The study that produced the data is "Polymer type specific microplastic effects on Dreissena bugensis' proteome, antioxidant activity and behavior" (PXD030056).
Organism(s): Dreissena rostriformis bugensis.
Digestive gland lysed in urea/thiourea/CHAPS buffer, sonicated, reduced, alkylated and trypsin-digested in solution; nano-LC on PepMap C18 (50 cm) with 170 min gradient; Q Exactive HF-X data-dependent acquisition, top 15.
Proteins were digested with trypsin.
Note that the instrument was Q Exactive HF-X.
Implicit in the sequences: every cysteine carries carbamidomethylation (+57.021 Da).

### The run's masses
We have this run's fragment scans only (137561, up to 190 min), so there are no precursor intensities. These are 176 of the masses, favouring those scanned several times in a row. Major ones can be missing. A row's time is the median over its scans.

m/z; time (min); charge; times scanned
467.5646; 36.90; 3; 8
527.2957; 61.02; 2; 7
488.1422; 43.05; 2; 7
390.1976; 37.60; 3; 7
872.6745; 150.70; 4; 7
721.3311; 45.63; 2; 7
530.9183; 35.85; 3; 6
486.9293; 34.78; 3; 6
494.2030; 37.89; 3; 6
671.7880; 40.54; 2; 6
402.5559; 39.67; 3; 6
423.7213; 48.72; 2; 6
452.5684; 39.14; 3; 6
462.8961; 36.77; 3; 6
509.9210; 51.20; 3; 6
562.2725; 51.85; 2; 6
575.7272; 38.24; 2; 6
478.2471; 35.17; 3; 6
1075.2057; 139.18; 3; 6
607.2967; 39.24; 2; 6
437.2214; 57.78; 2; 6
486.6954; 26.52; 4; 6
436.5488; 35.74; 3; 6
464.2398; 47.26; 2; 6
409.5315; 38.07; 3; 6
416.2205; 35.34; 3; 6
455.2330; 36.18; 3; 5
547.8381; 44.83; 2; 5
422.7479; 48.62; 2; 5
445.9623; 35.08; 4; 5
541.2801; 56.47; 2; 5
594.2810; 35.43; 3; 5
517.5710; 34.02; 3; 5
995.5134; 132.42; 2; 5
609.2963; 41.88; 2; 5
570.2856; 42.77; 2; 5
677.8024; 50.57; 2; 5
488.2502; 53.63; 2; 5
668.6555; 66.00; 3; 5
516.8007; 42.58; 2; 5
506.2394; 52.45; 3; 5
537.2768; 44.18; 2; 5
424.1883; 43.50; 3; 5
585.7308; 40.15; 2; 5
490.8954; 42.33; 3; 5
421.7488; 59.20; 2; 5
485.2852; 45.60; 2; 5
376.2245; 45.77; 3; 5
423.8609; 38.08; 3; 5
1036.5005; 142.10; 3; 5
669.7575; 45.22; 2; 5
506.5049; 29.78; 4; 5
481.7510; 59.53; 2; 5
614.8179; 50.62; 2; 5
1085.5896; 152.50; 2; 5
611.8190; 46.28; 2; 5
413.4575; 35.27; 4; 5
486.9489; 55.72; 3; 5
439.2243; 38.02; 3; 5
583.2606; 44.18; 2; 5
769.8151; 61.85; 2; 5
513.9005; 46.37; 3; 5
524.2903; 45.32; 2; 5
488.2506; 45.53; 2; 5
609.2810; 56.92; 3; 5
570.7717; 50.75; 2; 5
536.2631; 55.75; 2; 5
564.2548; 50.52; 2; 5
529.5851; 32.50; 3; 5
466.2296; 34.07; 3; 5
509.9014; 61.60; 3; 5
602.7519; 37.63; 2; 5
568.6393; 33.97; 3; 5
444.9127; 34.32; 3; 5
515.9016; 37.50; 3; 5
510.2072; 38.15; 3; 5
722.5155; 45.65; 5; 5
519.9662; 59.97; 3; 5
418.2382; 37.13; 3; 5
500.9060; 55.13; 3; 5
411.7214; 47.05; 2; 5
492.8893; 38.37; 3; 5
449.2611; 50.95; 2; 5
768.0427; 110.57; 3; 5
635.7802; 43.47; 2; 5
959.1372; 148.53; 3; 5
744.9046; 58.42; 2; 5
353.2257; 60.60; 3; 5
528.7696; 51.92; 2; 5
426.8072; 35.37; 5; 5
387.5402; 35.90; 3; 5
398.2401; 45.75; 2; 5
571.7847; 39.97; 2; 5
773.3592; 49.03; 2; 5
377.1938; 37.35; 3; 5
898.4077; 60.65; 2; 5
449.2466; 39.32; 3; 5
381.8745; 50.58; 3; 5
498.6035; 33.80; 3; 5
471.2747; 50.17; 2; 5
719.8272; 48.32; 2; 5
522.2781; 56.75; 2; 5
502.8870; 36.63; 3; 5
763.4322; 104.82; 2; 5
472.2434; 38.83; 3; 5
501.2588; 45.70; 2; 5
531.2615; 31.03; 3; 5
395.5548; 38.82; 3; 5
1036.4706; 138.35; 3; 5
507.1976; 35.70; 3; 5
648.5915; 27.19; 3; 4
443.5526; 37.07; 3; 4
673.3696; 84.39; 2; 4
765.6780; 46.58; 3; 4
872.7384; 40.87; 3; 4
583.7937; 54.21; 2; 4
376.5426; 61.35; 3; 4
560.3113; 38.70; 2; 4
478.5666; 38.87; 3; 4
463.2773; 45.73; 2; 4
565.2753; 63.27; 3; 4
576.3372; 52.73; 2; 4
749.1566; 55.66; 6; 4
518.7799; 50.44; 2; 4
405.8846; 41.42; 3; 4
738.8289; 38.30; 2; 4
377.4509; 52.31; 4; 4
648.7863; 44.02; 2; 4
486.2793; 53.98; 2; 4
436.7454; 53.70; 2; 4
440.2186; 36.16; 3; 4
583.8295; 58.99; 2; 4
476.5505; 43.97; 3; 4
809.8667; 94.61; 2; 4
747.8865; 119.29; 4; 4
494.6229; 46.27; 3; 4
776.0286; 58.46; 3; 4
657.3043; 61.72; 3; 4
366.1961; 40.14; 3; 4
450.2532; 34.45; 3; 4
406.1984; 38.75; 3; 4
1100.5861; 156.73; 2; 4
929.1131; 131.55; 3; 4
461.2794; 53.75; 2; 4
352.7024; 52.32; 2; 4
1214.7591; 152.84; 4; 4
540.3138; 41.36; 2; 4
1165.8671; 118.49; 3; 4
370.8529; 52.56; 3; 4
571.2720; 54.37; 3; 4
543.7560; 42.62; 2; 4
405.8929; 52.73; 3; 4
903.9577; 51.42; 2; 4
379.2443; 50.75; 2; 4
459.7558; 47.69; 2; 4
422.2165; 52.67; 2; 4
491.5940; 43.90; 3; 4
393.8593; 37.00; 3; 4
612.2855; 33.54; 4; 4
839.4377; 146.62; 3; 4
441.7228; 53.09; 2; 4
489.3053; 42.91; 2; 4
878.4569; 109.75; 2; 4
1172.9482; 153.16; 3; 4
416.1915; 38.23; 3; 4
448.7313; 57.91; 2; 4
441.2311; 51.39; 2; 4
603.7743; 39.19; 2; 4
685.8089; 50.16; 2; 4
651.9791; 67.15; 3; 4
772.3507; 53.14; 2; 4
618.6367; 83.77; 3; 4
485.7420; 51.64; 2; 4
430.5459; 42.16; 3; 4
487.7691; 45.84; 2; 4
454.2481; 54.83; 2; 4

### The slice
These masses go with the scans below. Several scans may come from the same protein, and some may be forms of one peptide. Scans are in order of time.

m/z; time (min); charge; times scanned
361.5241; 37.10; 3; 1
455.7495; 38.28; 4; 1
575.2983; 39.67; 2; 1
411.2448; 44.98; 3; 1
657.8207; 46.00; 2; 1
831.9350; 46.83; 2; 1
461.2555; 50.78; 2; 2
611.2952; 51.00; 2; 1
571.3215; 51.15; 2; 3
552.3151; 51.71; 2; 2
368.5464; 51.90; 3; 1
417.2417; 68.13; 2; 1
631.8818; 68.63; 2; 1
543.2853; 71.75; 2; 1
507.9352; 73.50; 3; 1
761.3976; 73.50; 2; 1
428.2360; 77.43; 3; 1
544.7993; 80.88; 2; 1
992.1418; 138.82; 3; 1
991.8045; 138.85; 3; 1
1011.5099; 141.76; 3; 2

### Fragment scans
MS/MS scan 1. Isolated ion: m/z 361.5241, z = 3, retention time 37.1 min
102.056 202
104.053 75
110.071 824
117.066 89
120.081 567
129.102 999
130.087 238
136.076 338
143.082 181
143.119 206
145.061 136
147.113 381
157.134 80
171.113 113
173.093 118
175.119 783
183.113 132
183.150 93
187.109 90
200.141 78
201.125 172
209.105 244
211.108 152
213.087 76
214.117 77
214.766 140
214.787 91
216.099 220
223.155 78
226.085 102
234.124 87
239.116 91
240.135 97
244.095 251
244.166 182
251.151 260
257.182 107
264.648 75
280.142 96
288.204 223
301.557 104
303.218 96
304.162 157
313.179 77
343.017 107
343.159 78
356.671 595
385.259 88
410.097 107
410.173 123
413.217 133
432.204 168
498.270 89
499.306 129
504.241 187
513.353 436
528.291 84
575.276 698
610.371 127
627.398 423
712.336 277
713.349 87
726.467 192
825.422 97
Peptide: SGILHAAEER (prob. 0.99)
Assignments:
102.056 202 immonium E
104.053 75 ?
110.071 824 immonium H
117.066 89 a2
120.081 567 ?
129.102 999 ?
130.087 238 ?
136.076 338 ?
143.082 181 ?
143.119 206 ?
145.061 136 b2
147.113 381 ?
157.134 80 ?
171.113 113 ?
173.093 118 ?
175.119 783 y1
183.113 132 ?
183.150 93 ?
187.109 90 ?
200.141 78 ?
201.125 172 ?
209.105 244 ?
211.108 152 ?
213.087 76 ?
214.117 77 ?
214.766 140 ?
214.787 91 ?
216.099 220 ?
223.155 78 ?
226.085 102 ?
234.124 87 ?
239.116 91 ?
240.135 97 b3-H2O
244.095 251 ?
244.166 182 ?
251.151 260 ?
257.182 107 ?
264.648 75 ?
280.142 96 int(HAA)
288.204 223 ?
301.557 104 ?
303.218 96 ?
304.162 157 y2
313.179 77 ?
343.017 107 ?
343.159 78 ?
356.671 595 y6++
385.259 88 ?
410.097 107 ?
410.173 123 ?
413.217 133 y7++
432.204 168 ?
498.270 89 y9++
499.306 129 ?
504.241 187 y4
513.353 436 ?
528.291 84 ?
575.276 698 y5
610.371 127 ?
627.398 423 ?
712.336 277 y6
713.349 87 ?
726.467 192 ?
825.422 97 y7

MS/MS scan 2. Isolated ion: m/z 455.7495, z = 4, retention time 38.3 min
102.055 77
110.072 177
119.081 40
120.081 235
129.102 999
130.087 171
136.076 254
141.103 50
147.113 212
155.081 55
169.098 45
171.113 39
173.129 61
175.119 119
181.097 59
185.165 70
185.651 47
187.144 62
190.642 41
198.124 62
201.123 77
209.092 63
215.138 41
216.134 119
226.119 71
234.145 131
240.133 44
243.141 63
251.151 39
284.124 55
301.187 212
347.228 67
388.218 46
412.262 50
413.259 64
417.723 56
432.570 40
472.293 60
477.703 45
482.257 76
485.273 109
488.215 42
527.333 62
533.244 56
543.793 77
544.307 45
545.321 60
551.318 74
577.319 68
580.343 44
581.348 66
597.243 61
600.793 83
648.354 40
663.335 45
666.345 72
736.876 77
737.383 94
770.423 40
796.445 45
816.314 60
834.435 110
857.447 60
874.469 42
Peptide: RKIENESKPADGFLSK via the M+1 peak (prob. 0.99)
Assignments:
102.055 77 immonium E
110.072 177 ?
119.081 40 ?
120.081 235 immonium F
129.102 999 y1-H2O
130.087 171 y1-NH3
136.076 254 ?
141.103 50 ?
147.113 212 y1
155.081 55 ?
169.098 45 ?
171.113 39 ?
173.129 61 ?
175.119 119 ?
181.097 59 ?
185.165 70 ?
185.651 47 ?
187.144 62 ?
190.642 41 b3-H2O++
198.124 62 ?
201.123 77 ?
209.092 63 ?
215.138 41 ?
216.134 119 y2-H2O
226.119 71 ?
234.145 131 y2
240.133 44 ?
243.141 63 ?
251.151 39 ?
284.124 55 int(PAD)
301.187 212 ?
347.228 67 y3
388.218 46 ?
412.262 50 ?
413.259 64 ?
417.723 56 y8++
432.570 40 ?
472.293 60 ?
477.703 45 ?
482.257 76 ?
485.273 109 int(KIEN)
488.215 42 int(PADGF)
527.333 62 b4
533.244 56 ?
543.793 77 ?
544.307 45 ?
545.321 60 ?
551.318 74 y5
577.319 68 b10++
580.343 44 ?
581.348 66 ?
597.243 61 ?
600.793 83 ?
648.354 40 ?
663.335 45 ?
666.345 72 y6
736.876 77 b13++
737.383 94 y7
770.423 40 ?
796.445 45 ?
816.314 60 ?
834.435 110 y8
857.447 60 b7
874.469 42 ?

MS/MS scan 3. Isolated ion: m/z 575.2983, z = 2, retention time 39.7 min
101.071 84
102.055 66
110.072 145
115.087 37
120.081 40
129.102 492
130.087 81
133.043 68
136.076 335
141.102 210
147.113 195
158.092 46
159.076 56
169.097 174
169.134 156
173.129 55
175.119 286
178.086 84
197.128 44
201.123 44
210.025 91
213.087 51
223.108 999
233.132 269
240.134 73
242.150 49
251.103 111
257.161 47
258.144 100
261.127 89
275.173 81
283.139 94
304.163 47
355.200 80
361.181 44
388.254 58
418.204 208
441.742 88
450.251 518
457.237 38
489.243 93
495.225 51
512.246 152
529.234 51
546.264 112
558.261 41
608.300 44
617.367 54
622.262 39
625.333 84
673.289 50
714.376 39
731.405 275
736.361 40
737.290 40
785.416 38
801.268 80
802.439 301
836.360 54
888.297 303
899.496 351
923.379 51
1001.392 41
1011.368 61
Peptide: SYPANTQIQK (prob. 0.99)
Assignments:
101.071 84 immonium Q
102.055 66 ?
110.072 145 ?
115.087 37 ?
120.081 40 ?
129.102 492 y1-H2O
130.087 81 y1-NH3
133.043 68 ?
136.076 335 immonium Y
141.102 210 int(PA-CO)
147.113 195 y1
158.092 46 ?
159.076 56 ?
169.097 174 int(PA)
169.134 156 ?
173.129 55 ?
175.119 286 ?
178.086 84 ?
197.128 44 ?
201.123 44 ?
210.025 91 ?
213.087 51 ?
223.108 999 a2
233.132 269 ?
240.134 73 ?
242.150 49 int(QI)
251.103 111 b2
257.161 47 y2-H2O
258.144 100 y2-NH3
261.127 89 ?
275.173 81 y2
283.139 94 int(PAN)
304.163 47 ?
355.200 80 ?
361.181 44 ?
388.254 58 y3
418.204 208 ?
441.742 88 y8-NH3++
450.251 518 y8++
457.237 38 int(NTQI)
489.243 93 ?
495.225 51 ?
512.246 152 int(PANTQ)
529.234 51 ?
546.264 112 ?
558.261 41 ?
608.300 44 ?
617.367 54 y5
622.262 39 ?
625.333 84 int(PANTQI)
673.289 50 ?
714.376 39 y6-NH3
731.405 275 y6
736.361 40 ?
737.290 40 ?
785.416 38 y7-NH3
801.268 80 ?
802.439 301 y7
836.360 54 ?
888.297 303 ?
899.496 351 y8
923.379 51 ?
1001.392 41 ?
1011.368 61 ?

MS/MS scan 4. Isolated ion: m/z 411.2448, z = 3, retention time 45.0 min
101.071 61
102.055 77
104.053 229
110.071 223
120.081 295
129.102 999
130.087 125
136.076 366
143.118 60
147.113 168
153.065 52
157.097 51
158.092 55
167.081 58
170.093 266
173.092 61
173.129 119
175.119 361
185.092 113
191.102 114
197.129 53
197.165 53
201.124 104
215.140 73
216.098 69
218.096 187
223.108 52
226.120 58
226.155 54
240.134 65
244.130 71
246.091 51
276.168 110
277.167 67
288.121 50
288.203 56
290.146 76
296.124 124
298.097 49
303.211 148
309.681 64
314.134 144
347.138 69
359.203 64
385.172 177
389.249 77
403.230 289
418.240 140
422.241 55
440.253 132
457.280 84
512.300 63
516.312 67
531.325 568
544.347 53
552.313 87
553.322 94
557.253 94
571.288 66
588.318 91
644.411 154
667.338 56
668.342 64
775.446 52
Peptide: KLSQMILDRK (prob. 0.99)
Assignments:
101.071 61 immonium Q
102.055 77 ?
104.053 229 immonium M
110.071 223 ?
120.081 295 ?
129.102 999 y1-H2O
130.087 125 y1-NH3
136.076 366 ?
143.118 60 ?
147.113 168 y1
153.065 52 ?
157.097 51 ?
158.092 55 ?
167.081 58 ?
170.093 266 ?
173.092 61 ?
173.129 119 ?
175.119 361 ?
185.092 113 ?
191.102 114 ?
197.129 53 ?
197.165 53 ?
201.124 104 ?
215.140 73 ?
216.098 69 ?
218.096 187 ?
223.108 52 ?
226.120 58 ?
226.155 54 ?
240.134 65 ?
244.130 71 ?
246.091 51 ?
276.168 110 ?
277.167 67 ?
288.121 50 ?
288.203 56 ?
290.146 76 ?
296.124 124 ?
298.097 49 ?
303.211 148 y2
309.681 64 ?
314.134 144 ?
347.138 69 int(SQM)
359.203 64 ?
385.172 177 ?
389.249 77 ?
403.230 289 ?
418.240 140 y3
422.241 55 ?
440.253 132 b4-NH3
457.280 84 b4
512.300 63 ?
516.312 67 ?
531.325 568 y4
544.347 53 ?
552.313 87 y9++
553.322 94 ?
557.253 94 ?
571.288 66 b5-NH3
588.318 91 b5
644.411 154 y5
667.338 56 ?
668.342 64 ?
775.446 52 y6

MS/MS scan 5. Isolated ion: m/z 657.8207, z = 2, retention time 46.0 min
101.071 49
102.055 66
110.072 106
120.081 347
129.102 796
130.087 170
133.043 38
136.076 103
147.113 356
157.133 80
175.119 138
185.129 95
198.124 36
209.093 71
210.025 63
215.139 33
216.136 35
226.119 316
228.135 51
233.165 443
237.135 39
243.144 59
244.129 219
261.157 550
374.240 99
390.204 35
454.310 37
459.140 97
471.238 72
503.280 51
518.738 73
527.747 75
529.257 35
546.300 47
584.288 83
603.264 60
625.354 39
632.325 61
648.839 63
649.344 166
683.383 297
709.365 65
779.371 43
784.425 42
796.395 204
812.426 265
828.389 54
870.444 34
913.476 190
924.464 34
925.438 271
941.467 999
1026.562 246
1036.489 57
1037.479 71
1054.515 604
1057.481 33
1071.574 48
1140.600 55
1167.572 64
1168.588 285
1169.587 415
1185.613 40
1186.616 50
Peptide: FLEESYNKER (prob. 0.99)
Assignments:
101.071 49 ?
102.055 66 immonium E
110.072 106 ?
120.081 347 immonium F
129.102 796 ?
130.087 170 ?
133.043 38 ?
136.076 103 immonium Y
147.113 356 ?
157.133 80 ?
175.119 138 y1
185.129 95 ?
198.124 36 ?
209.093 71 ?
210.025 63 ?
215.139 33 ?
216.136 35 ?
226.119 316 ?
228.135 51 ?
233.165 443 a2
237.135 39 ?
243.144 59 ?
244.129 219 ?
261.157 550 b2
374.240 99 ?
390.204 35 b3
454.310 37 ?
459.140 97 ?
471.238 72 ?
503.280 51 ?
518.738 73 y8-H2O++
527.747 75 y8++
529.257 35 ?
546.300 47 y4
584.288 83 y9++
603.264 60 ?
625.354 39 ?
632.325 61 ?
648.839 63 ?
649.344 166 ?
683.383 297 ?
709.365 65 y5
779.371 43 y6-NH3
784.425 42 ?
796.395 204 y6
812.426 265 ?
828.389 54 ?
870.444 34 ?
913.476 190 ?
924.464 34 ?
925.438 271 y7
941.467 999 ?
1026.562 246 ?
1036.489 57 ?
1037.479 71 ?
1054.515 604 ?
1057.481 33 ?
1071.574 48 ?
1140.600 55 ?
1167.572 64 y9
1168.588 285 ?
1169.587 415 ?
1185.613 40 ?
1186.616 50 ?

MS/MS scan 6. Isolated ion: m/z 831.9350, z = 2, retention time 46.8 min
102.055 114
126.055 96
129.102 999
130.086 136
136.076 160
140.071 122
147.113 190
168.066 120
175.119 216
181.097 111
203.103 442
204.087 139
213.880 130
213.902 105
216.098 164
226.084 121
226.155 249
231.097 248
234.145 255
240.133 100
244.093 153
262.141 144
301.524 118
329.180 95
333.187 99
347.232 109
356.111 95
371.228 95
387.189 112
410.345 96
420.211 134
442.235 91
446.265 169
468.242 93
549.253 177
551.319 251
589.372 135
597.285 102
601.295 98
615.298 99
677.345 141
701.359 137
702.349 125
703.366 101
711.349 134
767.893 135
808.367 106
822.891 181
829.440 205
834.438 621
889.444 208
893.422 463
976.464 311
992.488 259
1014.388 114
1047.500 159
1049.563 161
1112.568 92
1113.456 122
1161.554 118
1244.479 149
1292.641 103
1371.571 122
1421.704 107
Peptide: KIENESKPADGFLSK (prob. 0.99)
Assignments:
102.055 114 immonium E
126.055 96 ?
129.102 999 y1-H2O
130.086 136 y1-NH3
136.076 160 ?
140.071 122 ?
147.113 190 y1
168.066 120 ?
175.119 216 ?
181.097 111 ?
203.103 442 ?
204.087 139 ?
213.880 130 ?
213.902 105 ?
216.098 164 ?
226.084 121 ?
226.155 249 ?
231.097 248 ?
234.145 255 y2
240.133 100 ?
244.093 153 int(ADG)
262.141 144 ?
301.524 118 ?
329.180 95 ?
333.187 99 ?
347.232 109 y3
356.111 95 ?
371.228 95 b3
387.189 112 ?
410.345 96 ?
420.211 134 ?
442.235 91 ?
446.265 169 ?
468.242 93 b4-NH3
549.253 177 ?
551.319 251 y5
589.372 135 ?
597.285 102 b5-NH3
601.295 98 int(PADGFL)
615.298 99 ?
677.345 141 ?
701.359 137 ?
702.349 125 y13-H2O++
703.366 101 ?
711.349 134 y13++
767.893 135 y14++
808.367 106 ?
822.891 181 ?
829.440 205 b7
834.438 621 y8
889.444 208 ?
893.422 463 ?
976.464 311 ?
992.488 259 ?
1014.388 114 ?
1047.500 159 ?
1049.563 161 y10
1112.568 92 b10
1113.456 122 ?
1161.554 118 ?
1244.479 149 ?
1292.641 103 y12
1371.571 122 ?
1421.704 107 y13

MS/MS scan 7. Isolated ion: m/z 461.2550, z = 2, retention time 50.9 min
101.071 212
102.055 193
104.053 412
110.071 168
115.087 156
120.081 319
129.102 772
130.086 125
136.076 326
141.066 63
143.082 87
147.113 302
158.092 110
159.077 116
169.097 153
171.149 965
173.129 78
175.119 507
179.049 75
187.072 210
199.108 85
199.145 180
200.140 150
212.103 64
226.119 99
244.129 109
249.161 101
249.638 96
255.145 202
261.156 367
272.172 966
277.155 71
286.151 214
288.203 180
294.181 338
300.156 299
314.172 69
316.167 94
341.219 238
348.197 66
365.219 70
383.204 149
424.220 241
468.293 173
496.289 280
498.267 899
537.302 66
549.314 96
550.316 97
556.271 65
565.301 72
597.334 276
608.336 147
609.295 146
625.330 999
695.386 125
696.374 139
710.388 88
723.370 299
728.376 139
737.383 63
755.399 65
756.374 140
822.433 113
Peptide: VVDALYNK (prob. 0.99)
Assignments:
101.071 212 ?
102.055 193 ?
104.053 412 ?
110.071 168 ?
115.087 156 ?
120.081 319 ?
129.102 772 y1-H2O
130.086 125 y1-NH3
136.076 326 immonium Y
141.066 63 ?
143.082 87 ?
147.113 302 y1
158.092 110 ?
159.077 116 ?
169.097 153 ?
171.149 965 a2
173.129 78 ?
175.119 507 ?
179.049 75 ?
187.072 210 ?
199.108 85 ?
199.145 180 b2
200.140 150 ?
212.103 64 ?
226.119 99 ?
244.129 109 y2-NH3
249.161 101 ?
249.638 96 ?
255.145 202 ?
261.156 367 y2
272.172 966 ?
277.155 71 ?
286.151 214 ?
288.203 180 ?
294.181 338 ?
300.156 299 int(DAL)
314.172 69 b3
316.167 94 ?
341.219 238 ?
348.197 66 ?
365.219 70 ?
383.204 149 ?
424.220 241 y3
468.293 173 ?
496.289 280 ?
498.267 899 ?
537.302 66 y4
549.314 96 ?
550.316 97 ?
556.271 65 ?
565.301 72 ?
597.334 276 ?
608.336 147 y5
609.295 146 ?
625.330 999 ?
695.386 125 ?
696.374 139 ?
710.388 88 ?
723.370 299 y6
728.376 139 ?
737.383 63 ?
755.399 65 ?
756.374 140 ?
822.433 113 y7

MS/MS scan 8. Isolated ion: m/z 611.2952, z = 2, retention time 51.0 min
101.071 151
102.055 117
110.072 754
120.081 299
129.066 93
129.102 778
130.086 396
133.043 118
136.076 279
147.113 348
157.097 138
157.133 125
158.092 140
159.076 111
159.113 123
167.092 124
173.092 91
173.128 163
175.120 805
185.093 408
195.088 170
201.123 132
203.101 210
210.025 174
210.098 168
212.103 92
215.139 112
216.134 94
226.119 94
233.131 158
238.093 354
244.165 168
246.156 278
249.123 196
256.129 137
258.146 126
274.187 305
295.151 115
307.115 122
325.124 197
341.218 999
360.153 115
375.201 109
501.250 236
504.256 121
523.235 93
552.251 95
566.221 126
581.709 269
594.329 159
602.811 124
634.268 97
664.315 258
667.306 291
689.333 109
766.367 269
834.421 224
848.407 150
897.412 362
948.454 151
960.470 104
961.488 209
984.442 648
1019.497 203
Peptide: TTANGIYCPPK (prob. 0.90)
Assignments:
101.071 151 ?
102.055 117 ?
110.072 754 ?
120.081 299 ?
129.066 93 ?
129.102 778 y1-H2O
130.086 396 y1-NH3
133.043 118 immonium C(cam)
136.076 279 immonium Y
147.113 348 y1
157.097 138 ?
157.133 125 ?
158.092 140 ?
159.076 111 ?
159.113 123 ?
167.092 124 ?
173.092 91 ?
173.128 163 ?
175.120 805 ?
185.093 408 b2-H2O
195.088 170 ?
201.123 132 ?
203.101 210 b2
210.025 174 ?
210.098 168 ?
212.103 92 ?
215.139 112 ?
216.134 94 ?
226.119 94 ?
233.131 158 ?
238.093 354 ?
244.165 168 y2
246.156 278 ?
249.123 196 ?
256.129 137 b3-H2O
258.146 126 ?
274.187 305 ?
295.151 115 ?
307.115 122 ?
325.124 197 ?
341.218 999 y3
360.153 115 ?
375.201 109 ?
501.250 236 y4
504.256 121 ?
523.235 93 ?
552.251 95 ?
566.221 126 ?
581.709 269 ?
594.329 159 ?
602.811 124 ?
634.268 97 ?
664.315 258 y5
667.306 291 ?
689.333 109 ?
766.367 269 ?
834.421 224 y7
848.407 150 ?
897.412 362 ?
948.454 151 y8
960.470 104 ?
961.488 209 ?
984.442 648 ?
1019.497 203 y9

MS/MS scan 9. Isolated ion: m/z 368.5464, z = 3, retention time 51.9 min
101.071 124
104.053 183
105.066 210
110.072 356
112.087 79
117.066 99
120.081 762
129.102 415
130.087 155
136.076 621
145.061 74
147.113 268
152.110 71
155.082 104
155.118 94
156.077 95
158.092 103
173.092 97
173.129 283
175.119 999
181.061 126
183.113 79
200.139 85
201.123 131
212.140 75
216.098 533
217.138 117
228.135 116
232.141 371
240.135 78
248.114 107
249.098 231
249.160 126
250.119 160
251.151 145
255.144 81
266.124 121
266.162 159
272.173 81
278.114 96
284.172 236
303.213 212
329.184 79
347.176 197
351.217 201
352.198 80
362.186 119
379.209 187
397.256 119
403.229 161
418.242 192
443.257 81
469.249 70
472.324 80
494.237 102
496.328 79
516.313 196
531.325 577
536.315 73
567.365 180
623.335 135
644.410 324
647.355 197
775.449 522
Compared with scan 4, the neutral mass is about 128.10 Da lighter. Shared peaks include scan 4's y1, y2, y3, y4, y5 and y6. Shifted by that mass: scan 4's b4 to 329.18 (b3 here).
Peptide: LSQMILDRK (prob. 0.99)
Assignments:
101.071 124 immonium Q
104.053 183 immonium M
105.066 210 ?
110.072 356 ?
112.087 79 immonium R-NH3
117.066 99 ?
120.081 762 ?
129.102 415 y1-H2O
130.087 155 y1-NH3
136.076 621 ?
145.061 74 ?
147.113 268 y1
152.110 71 y2++
155.082 104 ?
155.118 94 ?
156.077 95 ?
158.092 103 ?
173.092 97 ?
173.129 283 a2
175.119 999 ?
181.061 126 ?
183.113 79 b2-H2O
200.139 85 ?
201.123 131 b2
212.140 75 ?
216.098 533 ?
217.138 117 ?
228.135 116 ?
232.141 371 ?
240.135 78 ?
248.114 107 ?
249.098 231 ?
249.160 126 ?
250.119 160 ?
251.151 145 ?
255.144 81 ?
266.124 121 ?
266.162 159 ?
272.173 81 ?
278.114 96 ?
284.172 236 ?
303.213 212 y2
329.184 79 b3
347.176 197 ?
351.217 201 ?
352.198 80 ?
362.186 119 ?
379.209 187 ?
397.256 119 ?
403.229 161 ?
418.242 192 y3
443.257 81 y7-H2O++
469.249 70 ?
472.324 80 ?
494.237 102 ?
496.328 79 ?
516.313 196 ?
531.325 577 y4
536.315 73 ?
567.365 180 ?
623.335 135 ?
644.410 324 y5
647.355 197 ?
775.449 522 y6

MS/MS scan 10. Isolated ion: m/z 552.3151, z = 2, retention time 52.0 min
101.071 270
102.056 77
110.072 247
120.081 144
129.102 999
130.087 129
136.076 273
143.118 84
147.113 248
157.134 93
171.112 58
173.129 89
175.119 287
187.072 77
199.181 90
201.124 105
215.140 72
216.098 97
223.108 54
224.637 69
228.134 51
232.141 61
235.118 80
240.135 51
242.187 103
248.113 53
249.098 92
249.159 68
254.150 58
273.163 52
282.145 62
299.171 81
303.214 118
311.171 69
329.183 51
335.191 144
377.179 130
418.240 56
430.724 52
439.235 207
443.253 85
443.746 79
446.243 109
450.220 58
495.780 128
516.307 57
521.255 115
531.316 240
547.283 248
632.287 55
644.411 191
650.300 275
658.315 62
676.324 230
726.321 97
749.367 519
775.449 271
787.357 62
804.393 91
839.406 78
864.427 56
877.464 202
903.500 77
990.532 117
The same neutral mass as scan 9, at another charge and at about the same time. Recurring here: that scan's b2, b3, y1, y2, y3, y4, y5 and y6.
Peptide: LSQMILDRK (prob. 0.99)
Assignments:
101.071 270 immonium Q
102.056 77 ?
110.072 247 ?
120.081 144 ?
129.102 999 y1-H2O
130.087 129 y1-NH3
136.076 273 ?
143.118 84 ?
147.113 248 y1
157.134 93 ?
171.112 58 ?
173.129 89 a2
175.119 287 ?
187.072 77 ?
199.181 90 ?
201.124 105 b2
215.140 72 ?
216.098 97 ?
223.108 54 ?
224.637 69 ?
228.134 51 ?
232.141 61 ?
235.118 80 ?
240.135 51 ?
242.187 103 ?
248.113 53 ?
249.098 92 ?
249.159 68 ?
254.150 58 ?
273.163 52 ?
282.145 62 ?
299.171 81 ?
303.214 118 y2
311.171 69 b3-H2O
329.183 51 b3
335.191 144 ?
377.179 130 ?
418.240 56 y3
430.724 52 ?
439.235 207 ?
443.253 85 y7-H2O++
443.746 79 y7-NH3++
446.243 109 ?
450.220 58 ?
495.780 128 y8++
516.307 57 ?
521.255 115 ?
531.316 240 y4
547.283 248 ?
632.287 55 ?
644.411 191 y5
650.300 275 ?
658.315 62 ?
676.324 230 ?
726.321 97 ?
749.367 519 ?
775.449 271 y6
787.357 62 ?
804.393 91 ?
839.406 78 ?
864.427 56 ?
877.464 202 ?
903.500 77 y7
990.532 117 y8

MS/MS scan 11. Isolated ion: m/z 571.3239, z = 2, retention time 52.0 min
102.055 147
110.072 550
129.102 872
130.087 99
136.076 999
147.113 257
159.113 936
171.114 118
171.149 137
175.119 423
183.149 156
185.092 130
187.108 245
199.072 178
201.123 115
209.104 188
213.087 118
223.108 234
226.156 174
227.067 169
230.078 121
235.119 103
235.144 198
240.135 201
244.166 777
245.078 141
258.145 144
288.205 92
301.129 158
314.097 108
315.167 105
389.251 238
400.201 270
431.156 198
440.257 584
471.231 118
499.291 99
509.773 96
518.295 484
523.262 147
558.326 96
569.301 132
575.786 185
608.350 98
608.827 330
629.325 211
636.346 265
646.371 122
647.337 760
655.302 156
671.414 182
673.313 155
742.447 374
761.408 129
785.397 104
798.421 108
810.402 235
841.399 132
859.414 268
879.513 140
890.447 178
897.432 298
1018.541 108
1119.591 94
Peptide: VYHALSNLPK (prob. 0.99)
Assignments:
102.055 147 ?
110.072 550 immonium H
129.102 872 y1-H2O
130.087 99 y1-NH3
136.076 999 immonium Y
147.113 257 y1
159.113 936 ?
171.114 118 ?
171.149 137 ?
175.119 423 ?
183.149 156 ?
185.092 130 ?
187.108 245 ?
199.072 178 ?
201.123 115 ?
209.104 188 ?
213.087 118 ?
223.108 234 ?
226.156 174 y2-H2O
227.067 169 ?
230.078 121 ?
235.119 103 ?
235.144 198 a2
240.135 201 ?
244.166 777 y2
245.078 141 ?
258.145 144 ?
288.205 92 ?
301.129 158 ?
314.097 108 ?
315.167 105 int(LSN)
389.251 238 ?
400.201 270 b3
431.156 198 ?
440.257 584 y8++
471.231 118 ?
499.291 99 ?
509.773 96 ?
518.295 484 ?
523.262 147 ?
558.326 96 y5
569.301 132 ?
575.786 185 ?
608.350 98 ?
608.827 330 ?
629.325 211 ?
636.346 265 ?
646.371 122 ?
647.337 760 ?
655.302 156 ?
671.414 182 y6
673.313 155 ?
742.447 374 y7
761.408 129 ?
785.397 104 b7
798.421 108 ?
810.402 235 ?
841.399 132 ?
859.414 268 ?
879.513 140 y8
890.447 178 ?
897.432 298 ?
1018.541 108 ?
1119.591 94 ?
Another precursor seems to contribute: EDSYEETIR/2 at m/z 571.25, with 175.12: y1, 245.08: b2, 288.21: y2, 389.25: y3, 518.30: y4, 647.34: y5, 810.40: y6, 897.43: y7

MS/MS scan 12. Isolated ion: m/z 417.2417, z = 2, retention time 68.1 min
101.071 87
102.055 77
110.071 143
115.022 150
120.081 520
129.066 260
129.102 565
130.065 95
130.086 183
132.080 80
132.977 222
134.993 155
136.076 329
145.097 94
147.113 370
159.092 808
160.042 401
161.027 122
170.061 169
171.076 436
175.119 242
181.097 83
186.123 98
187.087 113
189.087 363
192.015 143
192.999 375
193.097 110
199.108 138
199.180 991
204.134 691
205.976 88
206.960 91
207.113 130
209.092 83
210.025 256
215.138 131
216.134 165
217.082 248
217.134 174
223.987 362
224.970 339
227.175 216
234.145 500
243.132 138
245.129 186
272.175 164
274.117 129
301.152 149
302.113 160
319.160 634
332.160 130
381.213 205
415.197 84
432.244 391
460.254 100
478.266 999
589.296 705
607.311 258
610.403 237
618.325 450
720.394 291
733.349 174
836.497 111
Peptide: IIEPFSK (prob. 0.99)
Assignments:
101.071 87 ?
102.055 77 immonium E
110.071 143 ?
115.022 150 ?
120.081 520 immonium F
129.066 260 ?
129.102 565 y1-H2O
130.065 95 ?
130.086 183 y1-NH3
132.080 80 ?
132.977 222 ?
134.993 155 ?
136.076 329 ?
145.097 94 ?
147.113 370 y1
159.092 808 ?
160.042 401 ?
161.027 122 ?
170.061 169 ?
171.076 436 ?
175.119 242 ?
181.097 83 ?
186.123 98 ?
187.087 113 ?
189.087 363 ?
192.015 143 ?
192.999 375 ?
193.097 110 ?
199.108 138 ?
199.180 991 a2
204.134 691 ?
205.976 88 ?
206.960 91 ?
207.113 130 ?
209.092 83 ?
210.025 256 ?
215.138 131 ?
216.134 165 y2-H2O
217.082 248 ?
217.134 174 ?
223.987 362 ?
224.970 339 ?
227.175 216 b2
234.145 500 y2
243.132 138 ?
245.129 186 ?
272.175 164 ?
274.117 129 ?
301.152 149 ?
302.113 160 ?
319.160 634 ?
332.160 130 int(PFS)
381.213 205 y3
415.197 84 ?
432.244 391 ?
460.254 100 y4-H2O
478.266 999 y4
589.296 705 y5-H2O
607.311 258 y5
610.403 237 ?
618.325 450 ?
720.394 291 y6
733.349 174 ?
836.497 111 ?
Another precursor seems to contribute: TDWLDGK/2 at m/z 417.70, with 204.13: y2, 217.08: b2, 319.16: y3, 432.24: y4, 618.33: y5, 733.35: y6

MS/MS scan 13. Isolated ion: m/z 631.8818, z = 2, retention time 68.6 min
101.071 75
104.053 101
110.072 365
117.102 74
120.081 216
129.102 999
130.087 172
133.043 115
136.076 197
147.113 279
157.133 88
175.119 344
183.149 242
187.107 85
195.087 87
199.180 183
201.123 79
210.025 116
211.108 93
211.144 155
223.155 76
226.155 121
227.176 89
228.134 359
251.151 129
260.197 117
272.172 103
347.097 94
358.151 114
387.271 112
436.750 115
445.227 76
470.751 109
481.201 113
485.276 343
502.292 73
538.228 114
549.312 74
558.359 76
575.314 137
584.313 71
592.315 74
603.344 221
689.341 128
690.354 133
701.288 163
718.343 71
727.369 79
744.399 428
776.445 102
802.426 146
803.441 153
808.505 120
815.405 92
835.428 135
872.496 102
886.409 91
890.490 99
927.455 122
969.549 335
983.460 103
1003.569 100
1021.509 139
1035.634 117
Peptide: VQVQHIANLIK (prob. 0.99)
Assignments:
101.071 75 immonium Q
104.053 101 ?
110.072 365 immonium H
117.102 74 ?
120.081 216 ?
129.102 999 y1-H2O
130.087 172 y1-NH3
133.043 115 ?
136.076 197 ?
147.113 279 y1
157.133 88 ?
175.119 344 ?
183.149 242 ?
187.107 85 ?
195.087 87 ?
199.180 183 ?
201.123 79 ?
210.025 116 ?
211.108 93 b2-NH3
211.144 155 ?
223.155 76 ?
226.155 121 ?
227.176 89 ?
228.134 359 b2
251.151 129 ?
260.197 117 y2
272.172 103 ?
347.097 94 ?
358.151 114 ?
387.271 112 ?
436.750 115 ?
445.227 76 ?
470.751 109 ?
481.201 113 ?
485.276 343 ?
502.292 73 b9++
538.228 114 ?
549.312 74 ?
558.359 76 y5
575.314 137 ?
584.313 71 ?
592.315 74 b5
603.344 221 ?
689.341 128 ?
690.354 133 ?
701.288 163 ?
718.343 71 ?
727.369 79 ?
744.399 428 ?
776.445 102 b7
802.426 146 ?
803.441 153 ?
808.505 120 y7
815.405 92 ?
835.428 135 ?
872.496 102 ?
886.409 91 ?
890.490 99 b8
927.455 122 ?
969.549 335 ?
983.460 103 ?
1003.569 100 b9
1021.509 139 ?
1035.634 117 y9

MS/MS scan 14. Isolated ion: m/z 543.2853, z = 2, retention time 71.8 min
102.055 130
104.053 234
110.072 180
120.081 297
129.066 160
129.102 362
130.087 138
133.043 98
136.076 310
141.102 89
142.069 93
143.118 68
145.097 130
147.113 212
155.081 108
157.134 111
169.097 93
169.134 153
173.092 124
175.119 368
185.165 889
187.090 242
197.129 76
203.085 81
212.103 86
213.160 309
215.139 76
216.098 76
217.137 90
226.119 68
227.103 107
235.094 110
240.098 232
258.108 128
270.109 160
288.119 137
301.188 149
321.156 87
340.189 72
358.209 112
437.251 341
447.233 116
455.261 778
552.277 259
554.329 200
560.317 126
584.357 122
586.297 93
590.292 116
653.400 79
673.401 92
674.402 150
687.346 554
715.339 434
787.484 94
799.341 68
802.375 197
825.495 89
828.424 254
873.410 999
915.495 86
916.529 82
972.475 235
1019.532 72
Peptide: IVADTFYTR (prob. 0.99)
Assignments:
102.055 130 ?
104.053 234 ?
110.072 180 ?
120.081 297 immonium F
129.066 160 ?
129.102 362 ?
130.087 138 ?
133.043 98 ?
136.076 310 immonium Y
141.102 89 ?
142.069 93 ?
143.118 68 ?
145.097 130 ?
147.113 212 ?
155.081 108 ?
157.134 111 ?
169.097 93 ?
169.134 153 ?
173.092 124 ?
175.119 368 y1
185.165 889 a2
187.090 242 ?
197.129 76 ?
203.085 81 ?
212.103 86 ?
213.160 309 b2
215.139 76 ?
216.098 76 ?
217.137 90 ?
226.119 68 ?
227.103 107 ?
235.094 110 ?
240.098 232 ?
258.108 128 ?
270.109 160 int(ADT-H2O)
288.119 137 int(ADT)
301.188 149 ?
321.156 87 ?
340.189 72 ?
358.209 112 ?
437.251 341 ?
447.233 116 ?
455.261 778 ?
552.277 259 ?
554.329 200 ?
560.317 126 ?
584.357 122 ?
586.297 93 y4
590.292 116 ?
653.400 79 ?
673.401 92 ?
674.402 150 ?
687.346 554 y5
715.339 434 ?
787.484 94 ?
799.341 68 ?
802.375 197 y6
825.495 89 ?
828.424 254 ?
873.410 999 y7
915.495 86 ?
916.529 82 ?
972.475 235 y8
1019.532 72 ?

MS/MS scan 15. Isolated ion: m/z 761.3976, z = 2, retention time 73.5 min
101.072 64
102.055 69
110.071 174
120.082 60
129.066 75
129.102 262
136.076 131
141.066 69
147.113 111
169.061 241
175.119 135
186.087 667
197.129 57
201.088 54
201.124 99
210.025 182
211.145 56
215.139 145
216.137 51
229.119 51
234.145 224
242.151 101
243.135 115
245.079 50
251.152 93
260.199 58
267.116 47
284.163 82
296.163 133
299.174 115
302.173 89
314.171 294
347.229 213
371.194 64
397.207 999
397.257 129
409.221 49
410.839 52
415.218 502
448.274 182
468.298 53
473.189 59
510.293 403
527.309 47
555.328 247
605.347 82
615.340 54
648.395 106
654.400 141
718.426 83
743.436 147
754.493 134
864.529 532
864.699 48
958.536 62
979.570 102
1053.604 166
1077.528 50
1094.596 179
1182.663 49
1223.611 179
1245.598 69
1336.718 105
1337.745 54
Peptide: GQLEDDPIVSAHLK (prob. 0.99)
Assignments:
101.072 64 immonium Q
102.055 69 immonium E
110.071 174 immonium H
120.082 60 ?
129.066 75 ?
129.102 262 y1-H2O
136.076 131 ?
141.066 69 ?
147.113 111 y1
169.061 241 b2-NH3
175.119 135 ?
186.087 667 b2
197.129 57 ?
201.088 54 ?
201.124 99 ?
210.025 182 ?
211.145 56 ?
215.139 145 ?
216.137 51 ?
229.119 51 ?
234.145 224 ?
242.151 101 ?
243.135 115 ?
245.079 50 ?
251.152 93 ?
260.199 58 y2
267.116 47 ?
284.163 82 ?
296.163 133 ?
299.174 115 b3
302.173 89 ?
314.171 294 ?
347.229 213 ?
371.194 64 int(QLE)
397.207 999 ?
397.257 129 y3
409.221 49 int(SAHL)
410.839 52 ?
415.218 502 ?
448.274 182 ?
468.298 53 y4
473.189 59 int(LEDD)
510.293 403 ?
527.309 47 ?
555.328 247 y5
605.347 82 int(PIVSAH)
615.340 54 ?
648.395 106 ?
654.400 141 y6
718.426 83 ?
743.436 147 ?
754.493 134 ?
864.529 532 y8
864.699 48 ?
958.536 62 ?
979.570 102 y9
1053.604 166 ?
1077.528 50 ?
1094.596 179 y10
1182.663 49 ?
1223.611 179 y11
1245.598 69 b12-NH3
1336.718 105 y12
1337.745 54 ?

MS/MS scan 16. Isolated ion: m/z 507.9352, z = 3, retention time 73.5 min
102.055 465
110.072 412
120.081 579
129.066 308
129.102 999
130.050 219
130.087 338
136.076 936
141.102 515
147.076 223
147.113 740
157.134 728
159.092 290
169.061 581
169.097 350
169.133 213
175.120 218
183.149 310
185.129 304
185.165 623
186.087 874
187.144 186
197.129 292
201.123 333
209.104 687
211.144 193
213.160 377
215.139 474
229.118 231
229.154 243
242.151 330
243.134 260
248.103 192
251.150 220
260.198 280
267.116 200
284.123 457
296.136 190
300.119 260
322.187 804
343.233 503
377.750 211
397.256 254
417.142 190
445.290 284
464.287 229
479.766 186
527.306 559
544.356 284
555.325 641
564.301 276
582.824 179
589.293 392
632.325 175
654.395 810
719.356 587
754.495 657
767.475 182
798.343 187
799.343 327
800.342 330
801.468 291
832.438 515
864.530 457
Same neutral mass as scan 15, at another charge and at about the same time. Shared peaks include that scan's b2, y1, y2, y3, y5, y6 and y8.
Peptide: GQLEDDPIVSAHLK (prob. 0.99)
Assignments:
102.055 465 immonium E
110.072 412 immonium H
120.081 579 ?
129.066 308 ?
129.102 999 y1-H2O
130.050 219 ?
130.087 338 y1-NH3
136.076 936 ?
141.102 515 ?
147.076 223 ?
147.113 740 y1
157.134 728 ?
159.092 290 ?
169.061 581 b2-NH3
169.097 350 ?
169.133 213 ?
175.120 218 ?
183.149 310 ?
185.129 304 ?
185.165 623 ?
186.087 874 b2
187.144 186 ?
197.129 292 ?
201.123 333 ?
209.104 687 ?
211.144 193 ?
213.160 377 ?
215.139 474 ?
229.118 231 ?
229.154 243 ?
242.151 330 ?
243.134 260 ?
248.103 192 ?
251.150 220 ?
260.198 280 y2
267.116 200 ?
284.123 457 ?
296.136 190 int(SAH)
300.119 260 ?
322.187 804 int(AHL)
343.233 503 ?
377.750 211 ?
397.256 254 y3
417.142 190 ?
445.290 284 ?
464.287 229 ?
479.766 186 ?
527.306 559 ?
544.356 284 ?
555.325 641 y5
564.301 276 ?
582.824 179 ?
589.293 392 ?
632.325 175 ?
654.395 810 y6
719.356 587 ?
754.495 657 ?
767.475 182 y7
798.343 187 ?
799.343 327 ?
800.342 330 ?
801.468 291 ?
832.438 515 ?
864.530 457 y8

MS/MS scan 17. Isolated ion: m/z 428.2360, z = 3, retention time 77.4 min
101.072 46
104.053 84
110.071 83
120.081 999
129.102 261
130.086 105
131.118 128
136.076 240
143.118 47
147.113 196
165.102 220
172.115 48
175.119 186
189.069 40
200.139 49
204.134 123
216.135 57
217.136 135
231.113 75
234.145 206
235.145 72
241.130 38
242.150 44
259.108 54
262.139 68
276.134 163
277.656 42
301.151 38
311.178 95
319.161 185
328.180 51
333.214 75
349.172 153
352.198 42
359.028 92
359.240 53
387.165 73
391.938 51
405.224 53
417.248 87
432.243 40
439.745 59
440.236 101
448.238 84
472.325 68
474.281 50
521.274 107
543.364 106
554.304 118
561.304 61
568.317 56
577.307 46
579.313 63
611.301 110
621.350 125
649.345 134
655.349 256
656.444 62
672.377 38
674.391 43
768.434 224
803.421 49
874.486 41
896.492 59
Peptide: FTRPFLGMVSK (prob. 0.99)
Assignments:
101.072 46 ?
104.053 84 immonium M
110.071 83 ?
120.081 999 immonium F
129.102 261 y1-H2O
130.086 105 y1-NH3
131.118 128 ?
136.076 240 ?
143.118 47 ?
147.113 196 y1
165.102 220 ?
172.115 48 ?
175.119 186 ?
189.069 40 ?
200.139 49 ?
204.134 123 ?
216.135 57 y2-H2O
217.136 135 ?
231.113 75 b2-H2O
234.145 206 y2
235.145 72 ?
241.130 38 ?
242.150 44 ?
259.108 54 ?
262.139 68 ?
276.134 163 ?
277.656 42 ?
301.151 38 ?
311.178 95 ?
319.161 185 ?
328.180 51 ?
333.214 75 y3
349.172 153 ?
352.198 42 ?
359.028 92 ?
359.240 53 ?
387.165 73 ?
391.938 51 ?
405.224 53 b3
417.248 87 ?
432.243 40 ?
439.745 59 y8++
440.236 101 ?
448.238 84 ?
472.325 68 ?
474.281 50 ?
521.274 107 y5
543.364 106 ?
554.304 118 ?
561.304 61 ?
568.317 56 y10++
577.307 46 ?
579.313 63 ?
611.301 110 ?
621.350 125 a5
649.345 134 b5
655.349 256 ?
656.444 62 ?
672.377 38 ?
674.391 43 ?
768.434 224 ?
803.421 49 ?
874.486 41 ?
896.492 59 ?

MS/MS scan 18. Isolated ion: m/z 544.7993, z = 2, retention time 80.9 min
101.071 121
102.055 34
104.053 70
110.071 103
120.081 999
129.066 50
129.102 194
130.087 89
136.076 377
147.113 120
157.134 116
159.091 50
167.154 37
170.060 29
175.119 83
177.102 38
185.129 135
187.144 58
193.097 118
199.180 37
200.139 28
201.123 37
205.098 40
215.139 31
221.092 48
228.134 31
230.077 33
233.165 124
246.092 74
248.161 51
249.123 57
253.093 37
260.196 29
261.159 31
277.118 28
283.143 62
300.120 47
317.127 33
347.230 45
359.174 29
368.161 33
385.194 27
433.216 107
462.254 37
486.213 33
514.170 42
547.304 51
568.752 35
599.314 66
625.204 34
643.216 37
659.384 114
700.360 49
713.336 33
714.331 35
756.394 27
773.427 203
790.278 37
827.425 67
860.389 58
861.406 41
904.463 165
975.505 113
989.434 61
Peptide: IAMNILNSGR (prob. 0.99)
Assignments:
101.071 121 ?
102.055 34 ?
104.053 70 immonium M
110.071 103 ?
120.081 999 ?
129.066 50 ?
129.102 194 ?
130.087 89 ?
136.076 377 ?
147.113 120 ?
157.134 116 a2
159.091 50 ?
167.154 37 ?
170.060 29 ?
175.119 83 y1
177.102 38 ?
185.129 135 b2
187.144 58 ?
193.097 118 ?
199.180 37 ?
200.139 28 ?
201.123 37 ?
205.098 40 ?
215.139 31 ?
221.092 48 ?
228.134 31 ?
230.077 33 ?
233.165 124 ?
246.092 74 ?
248.161 51 ?
249.123 57 ?
253.093 37 ?
260.196 29 ?
261.159 31 ?
277.118 28 ?
283.143 62 ?
300.120 47 ?
317.127 33 int(AMN)
347.230 45 ?
359.174 29 int(MNI)
368.161 33 ?
385.194 27 ?
433.216 107 y4
462.254 37 ?
486.213 33 ?
514.170 42 ?
547.304 51 ?
568.752 35 ?
599.314 66 ?
625.204 34 ?
643.216 37 ?
659.384 114 y6
700.360 49 ?
713.336 33 ?
714.331 35 ?
756.394 27 y7-NH3
773.427 203 y7
790.278 37 ?
827.425 67 ?
860.389 58 ?
861.406 41 ?
904.463 165 y8
975.505 113 y9
989.434 61 ?

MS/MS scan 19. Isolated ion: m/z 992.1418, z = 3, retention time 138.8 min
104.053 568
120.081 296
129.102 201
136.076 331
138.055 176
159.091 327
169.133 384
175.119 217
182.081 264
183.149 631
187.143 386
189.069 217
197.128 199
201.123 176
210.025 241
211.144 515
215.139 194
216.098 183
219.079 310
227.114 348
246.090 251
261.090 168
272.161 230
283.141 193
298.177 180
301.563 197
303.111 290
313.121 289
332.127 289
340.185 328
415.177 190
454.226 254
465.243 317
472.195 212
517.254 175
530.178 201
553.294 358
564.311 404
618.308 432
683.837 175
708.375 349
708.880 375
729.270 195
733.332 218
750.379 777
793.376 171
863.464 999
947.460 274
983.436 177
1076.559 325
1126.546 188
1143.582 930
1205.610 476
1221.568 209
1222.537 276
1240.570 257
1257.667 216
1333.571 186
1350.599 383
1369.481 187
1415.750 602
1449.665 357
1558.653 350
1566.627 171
Peptide: GSNTCEVHFDNTPVPIENVLGEVGGGFK via the M+1 peak (prob. 0.90)
Assignments:
104.053 568 ?
120.081 296 immonium F
129.102 201 y1-H2O
136.076 331 ?
138.055 176 ?
159.091 327 ?
169.133 384 ?
175.119 217 ?
182.081 264 ?
183.149 631 ?
187.143 386 ?
189.069 217 ?
197.128 199 ?
201.123 176 ?
210.025 241 ?
211.144 515 ?
215.139 194 ?
216.098 183 ?
219.079 310 ?
227.114 348 ?
246.090 251 ?
261.090 168 ?
272.161 230 ?
283.141 193 ?
298.177 180 int(TPV)
301.563 197 ?
303.111 290 ?
313.121 289 ?
332.127 289 ?
340.185 328 int(PIE)
415.177 190 ?
454.226 254 int(PIEN)
465.243 317 y5
472.195 212 ?
517.254 175 ?
530.178 201 ?
553.294 358 int(PIENV)
564.311 404 y6
618.308 432 ?
683.837 175 ?
708.375 349 y14++
708.880 375 y14++ isotope
729.270 195 ?
733.332 218 ?
750.379 777 y8
793.376 171 ?
863.464 999 y9
947.460 274 ?
983.436 177 ?
1076.559 325 y11
1126.546 188 ?
1143.582 930 ?
1205.610 476 y12
1221.568 209 ?
1222.537 276 ?
1240.570 257 ?
1257.667 216 ?
1333.571 186 ?
1350.599 383 ?
1369.481 187 ?
1415.750 602 y14
1449.665 357 y27-H2O++
1558.653 350 b14
1566.627 171 ?

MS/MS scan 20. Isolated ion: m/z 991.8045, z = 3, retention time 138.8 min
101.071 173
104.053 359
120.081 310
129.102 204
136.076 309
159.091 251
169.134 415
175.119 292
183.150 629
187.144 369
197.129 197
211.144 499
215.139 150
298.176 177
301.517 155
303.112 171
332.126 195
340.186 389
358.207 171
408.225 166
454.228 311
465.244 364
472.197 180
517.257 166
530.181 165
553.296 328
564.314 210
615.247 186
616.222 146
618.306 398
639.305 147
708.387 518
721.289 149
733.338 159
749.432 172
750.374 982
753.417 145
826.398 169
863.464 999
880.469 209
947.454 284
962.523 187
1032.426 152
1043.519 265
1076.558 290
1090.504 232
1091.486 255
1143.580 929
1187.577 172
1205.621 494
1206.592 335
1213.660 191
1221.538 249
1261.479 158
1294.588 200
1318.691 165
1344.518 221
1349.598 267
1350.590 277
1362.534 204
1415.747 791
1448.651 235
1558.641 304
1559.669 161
Peptide: GSNTCEVHFDNTPVPIENVLGEVGGGFK (prob. 0.90)
Assignments:
101.071 173 ?
104.053 359 ?
120.081 310 immonium F
129.102 204 y1-H2O
136.076 309 ?
159.091 251 ?
169.134 415 ?
175.119 292 ?
183.150 629 ?
187.144 369 ?
197.129 197 ?
211.144 499 ?
215.139 150 ?
298.176 177 int(TPV)
301.517 155 ?
303.112 171 ?
332.126 195 ?
340.186 389 int(PIE)
358.207 171 ?
408.225 166 y4
454.228 311 int(PIEN)
465.244 364 y5
472.197 180 ?
517.257 166 ?
530.181 165 ?
553.296 328 int(PIENV)
564.314 210 y6
615.247 186 ?
616.222 146 ?
618.306 398 ?
639.305 147 ?
708.387 518 y14++
721.289 149 b13-H2O++
733.338 159 y8-NH3
749.432 172 ?
750.374 982 y8
753.417 145 ?
826.398 169 ?
863.464 999 y9
880.469 209 ?
947.454 284 ?
962.523 187 y10
1032.426 152 b9
1043.519 265 ?
1076.558 290 y11
1090.504 232 ?
1091.486 255 ?
1143.580 929 ?
1187.577 172 ?
1205.621 494 y12
1206.592 335 ?
1213.660 191 ?
1221.538 249 ?
1261.479 158 b11
1294.588 200 ?
1318.691 165 y13
1344.518 221 b12-H2O
1349.598 267 ?
1350.590 277 ?
1362.534 204 b12
1415.747 791 y14
1448.651 235 ?
1558.641 304 b14
1559.669 161 ?

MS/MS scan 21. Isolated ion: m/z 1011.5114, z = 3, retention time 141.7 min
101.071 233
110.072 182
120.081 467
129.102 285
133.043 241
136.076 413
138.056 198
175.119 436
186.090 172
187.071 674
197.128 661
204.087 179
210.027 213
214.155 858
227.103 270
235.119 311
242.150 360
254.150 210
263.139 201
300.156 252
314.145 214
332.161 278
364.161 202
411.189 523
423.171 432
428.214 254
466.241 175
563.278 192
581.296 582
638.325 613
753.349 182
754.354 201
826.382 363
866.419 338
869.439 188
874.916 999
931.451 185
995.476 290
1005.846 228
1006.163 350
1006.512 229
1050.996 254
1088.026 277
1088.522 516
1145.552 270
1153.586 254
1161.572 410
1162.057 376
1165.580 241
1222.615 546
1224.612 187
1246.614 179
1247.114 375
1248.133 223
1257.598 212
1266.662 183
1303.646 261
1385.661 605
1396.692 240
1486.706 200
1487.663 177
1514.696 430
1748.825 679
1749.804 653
Peptide: QLGELGLFGQQIPHEYGGLELDATGYAR (prob. 0.99)
Assignments:
101.071 233 a1
110.072 182 immonium H
120.081 467 immonium F
129.102 285 ?
133.043 241 ?
136.076 413 immonium Y
138.056 198 ?
175.119 436 y1
186.090 172 ?
187.071 674 int(GE)
197.128 661 ?
204.087 179 ?
210.027 213 ?
214.155 858 a2
227.103 270 ?
235.119 311 int(PH)
242.150 360 b2
254.150 210 ?
263.139 201 ?
300.156 252 int(LGE)
314.145 214 int(GQQ)
332.161 278 ?
364.161 202 int(PHE)
411.189 523 b4-NH3
423.171 432 ?
428.214 254 b4
466.241 175 y4
563.278 192 ?
581.296 582 b6-NH3
638.325 613 y6
753.349 182 y7
754.354 201 ?
826.382 363 y15++
866.419 338 ?
869.439 188 ?
874.916 999 y16++
931.451 185 y17++
995.476 290 y9
1005.846 228 prec-NH3+++
1006.163 350 ?
1006.512 229 ?
1050.996 254 y19-NH3++
1088.026 277 y20++
1088.522 516 y20++ isotope
1145.552 270 ?
1153.586 254 b11-H2O
1161.572 410 y21++
1162.057 376 ?
1165.580 241 y11
1222.615 546 y12
1224.612 187 b23-H2O++
1246.614 179 y23++
1247.114 375 y23++ isotope
1248.133 223 ?
1257.598 212 ?
1266.662 183 b12-H2O
1303.646 261 b25-H2O++
1385.661 605 y13
1396.692 240 ?
1486.706 200 ?
1487.663 177 ?
1514.696 430 y14
1748.825 679 y16
1749.804 653 ?

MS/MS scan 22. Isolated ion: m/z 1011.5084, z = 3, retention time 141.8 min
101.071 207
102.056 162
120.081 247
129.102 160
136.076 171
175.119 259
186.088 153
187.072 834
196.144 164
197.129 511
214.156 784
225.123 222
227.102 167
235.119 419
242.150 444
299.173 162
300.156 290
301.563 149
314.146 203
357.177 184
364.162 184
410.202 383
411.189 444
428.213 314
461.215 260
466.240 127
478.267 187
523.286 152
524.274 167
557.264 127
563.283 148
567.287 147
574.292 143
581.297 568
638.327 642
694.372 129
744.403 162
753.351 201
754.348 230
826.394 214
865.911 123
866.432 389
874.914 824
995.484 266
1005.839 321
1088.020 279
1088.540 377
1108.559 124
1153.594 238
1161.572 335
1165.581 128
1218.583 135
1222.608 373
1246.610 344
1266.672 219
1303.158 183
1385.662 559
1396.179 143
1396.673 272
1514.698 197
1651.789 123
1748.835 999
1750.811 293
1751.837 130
Same precursor as scan 21 and at about the same time. Recurring here: scan 21's y13, y14, y15++, y16, y16++, y20++, y21++ and y23++.
Peptide: QLGELGLFGQQIPHEYGGLELDATGYAR (prob. 0.99)
Assignments:
101.071 207 a1
102.056 162 immonium E
120.081 247 immonium F
129.102 160 ?
136.076 171 immonium Y
175.119 259 y1
186.088 153 int(GQ)
187.072 834 int(GE)
196.144 164 ?
197.129 511 ?
214.156 784 a2
225.123 222 b2-NH3
227.102 167 ?
235.119 419 int(PH)
242.150 444 b2
299.173 162 b3
300.156 290 int(LGE)
301.563 149 ?
314.146 203 int(GQQ)
357.177 184 int(GELG)
364.162 184 int(PHE)
410.202 383 b4-H2O
411.189 444 b4-NH3
428.213 314 b4
461.215 260 int(FGQQ)
466.240 127 y4
478.267 187 ?
523.286 152 b5-H2O
524.274 167 b5-NH3
557.264 127 ?
563.283 148 ?
567.287 147 y5
574.292 143 y11-H2O++
581.297 568 b6-NH3
638.327 642 y6
694.372 129 b7-NH3
744.403 162 ?
753.351 201 y7
754.348 230 ?
826.394 214 y15++
865.911 123 y16-H2O++
866.432 389 y8
874.914 824 y16++
995.484 266 y9
1005.839 321 prec-NH3+++
1088.020 279 y20++
1088.540 377 ?
1108.559 124 y10
1153.594 238 b11-H2O
1161.572 335 y21++
1165.581 128 y11
1218.583 135 ?
1222.608 373 y12
1246.610 344 y23++
1266.672 219 b12-H2O
1303.158 183 y24++
1385.662 559 y13
1396.179 143 y26++
1396.673 272 y26++ isotope
1514.698 197 y14
1651.789 123 y15
1748.835 999 y16
1750.811 293 ?
1751.837 130 ?

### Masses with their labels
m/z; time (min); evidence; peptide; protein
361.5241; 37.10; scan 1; SGILHAAEER; PCI domain-containing protein (A0A9D3YX69)
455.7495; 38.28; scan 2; RKIENESKPADGFLSK via the M+1 peak; Sperm microtubule inner protein 1 C-terminal domain-containing protein (A0A9D4S4G6)
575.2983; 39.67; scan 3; SYPANTQIQK; Sperm microtubule inner protein 1 C-terminal domain-containing protein (A0A9D4S4G6)
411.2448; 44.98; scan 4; KLSQMILDRK; PCI domain-containing protein (A0A9D3YX69)
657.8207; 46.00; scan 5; FLEESYNKER; Sperm microtubule inner protein 1 C-terminal domain-containing protein (A0A9D4S4G6)
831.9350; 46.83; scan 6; KIENESKPADGFLSK; Sperm microtubule inner protein 1 C-terminal domain-containing protein (A0A9D4S4G6)
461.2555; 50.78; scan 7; VVDALYNK; PCI domain-containing protein (A0A9D3YX69)
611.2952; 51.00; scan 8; TTANGIYCPPK; PCI domain-containing protein (A0A9D3YX69)
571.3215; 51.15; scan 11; VYHALSNLPK; PCI domain-containing protein (A0A9D3YX69)
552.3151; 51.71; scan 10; LSQMILDRK; PCI domain-containing protein (A0A9D3YX69)
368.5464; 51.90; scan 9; LSQMILDRK; PCI domain-containing protein (A0A9D3YX69)
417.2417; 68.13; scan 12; IIEPFSK; PCI domain-containing protein (A0A9D3YX69)
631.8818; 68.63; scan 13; VQVQHIANLIK; PCI domain-containing protein (A0A9D3YX69)
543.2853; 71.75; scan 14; IVADTFYTR; Sperm microtubule inner protein 1 C-terminal domain-containing protein (A0A9D4S4G6)
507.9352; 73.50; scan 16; GQLEDDPIVSAHLK; PCI domain-containing protein (A0A9D3YX69)
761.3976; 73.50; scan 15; GQLEDDPIVSAHLK; PCI domain-containing protein (A0A9D3YX69)
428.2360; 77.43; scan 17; FTRPFLGMVSK; PCI domain-containing protein (A0A9D3YX69)
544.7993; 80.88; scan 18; IAMNILNSGR; Acyl-CoA dehydrogenase (A0A9D4GGF1)
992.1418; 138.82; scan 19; GSNTCEVHFDNTPVPIENVLGEVGGGFK via the M+1 peak; Acyl-CoA dehydrogenase (A0A9D4GGF1)
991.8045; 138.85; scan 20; GSNTCEVHFDNTPVPIENVLGEVGGGFK; Acyl-CoA dehydrogenase (A0A9D4GGF1)
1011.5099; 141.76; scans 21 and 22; QLGELGLFGQQIPHEYGGLELDATGYAR; Acyl-CoA dehydrogenase (A0A9D4GGF1)

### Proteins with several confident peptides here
- Scans 1, 4, 7, 8, 9, 10, 11, 12, 13, 15, 16 and 17: 10 peptides of PCI domain-containing protein (DPMN_065823, A0A9D3YX69, Dreissena polymorpha). These scans cover residues 48-58, 152-161, 171-181, 330-339, 427-440, 454-471, 480-489 and 526-533 of its 538 residues.
- Scans 2, 3, 5, 6 and 14: 5 peptides of Sperm microtubule inner protein 1 C-terminal domain-containing protein (DPMN_016297, A0A9D4S4G6, Dreissena polymorpha). These scans cover residues 5-24, 50-65 and 170-178 of its 185 residues.
- Scans 18, 19, 20, 21 and 22: 3 peptides of Acyl-CoA dehydrogenase (DPMN_117821, A0A9D4GGF1, Dreissena polymorpha). These scans cover residues 50-77 and 217-254 of its 569 residues.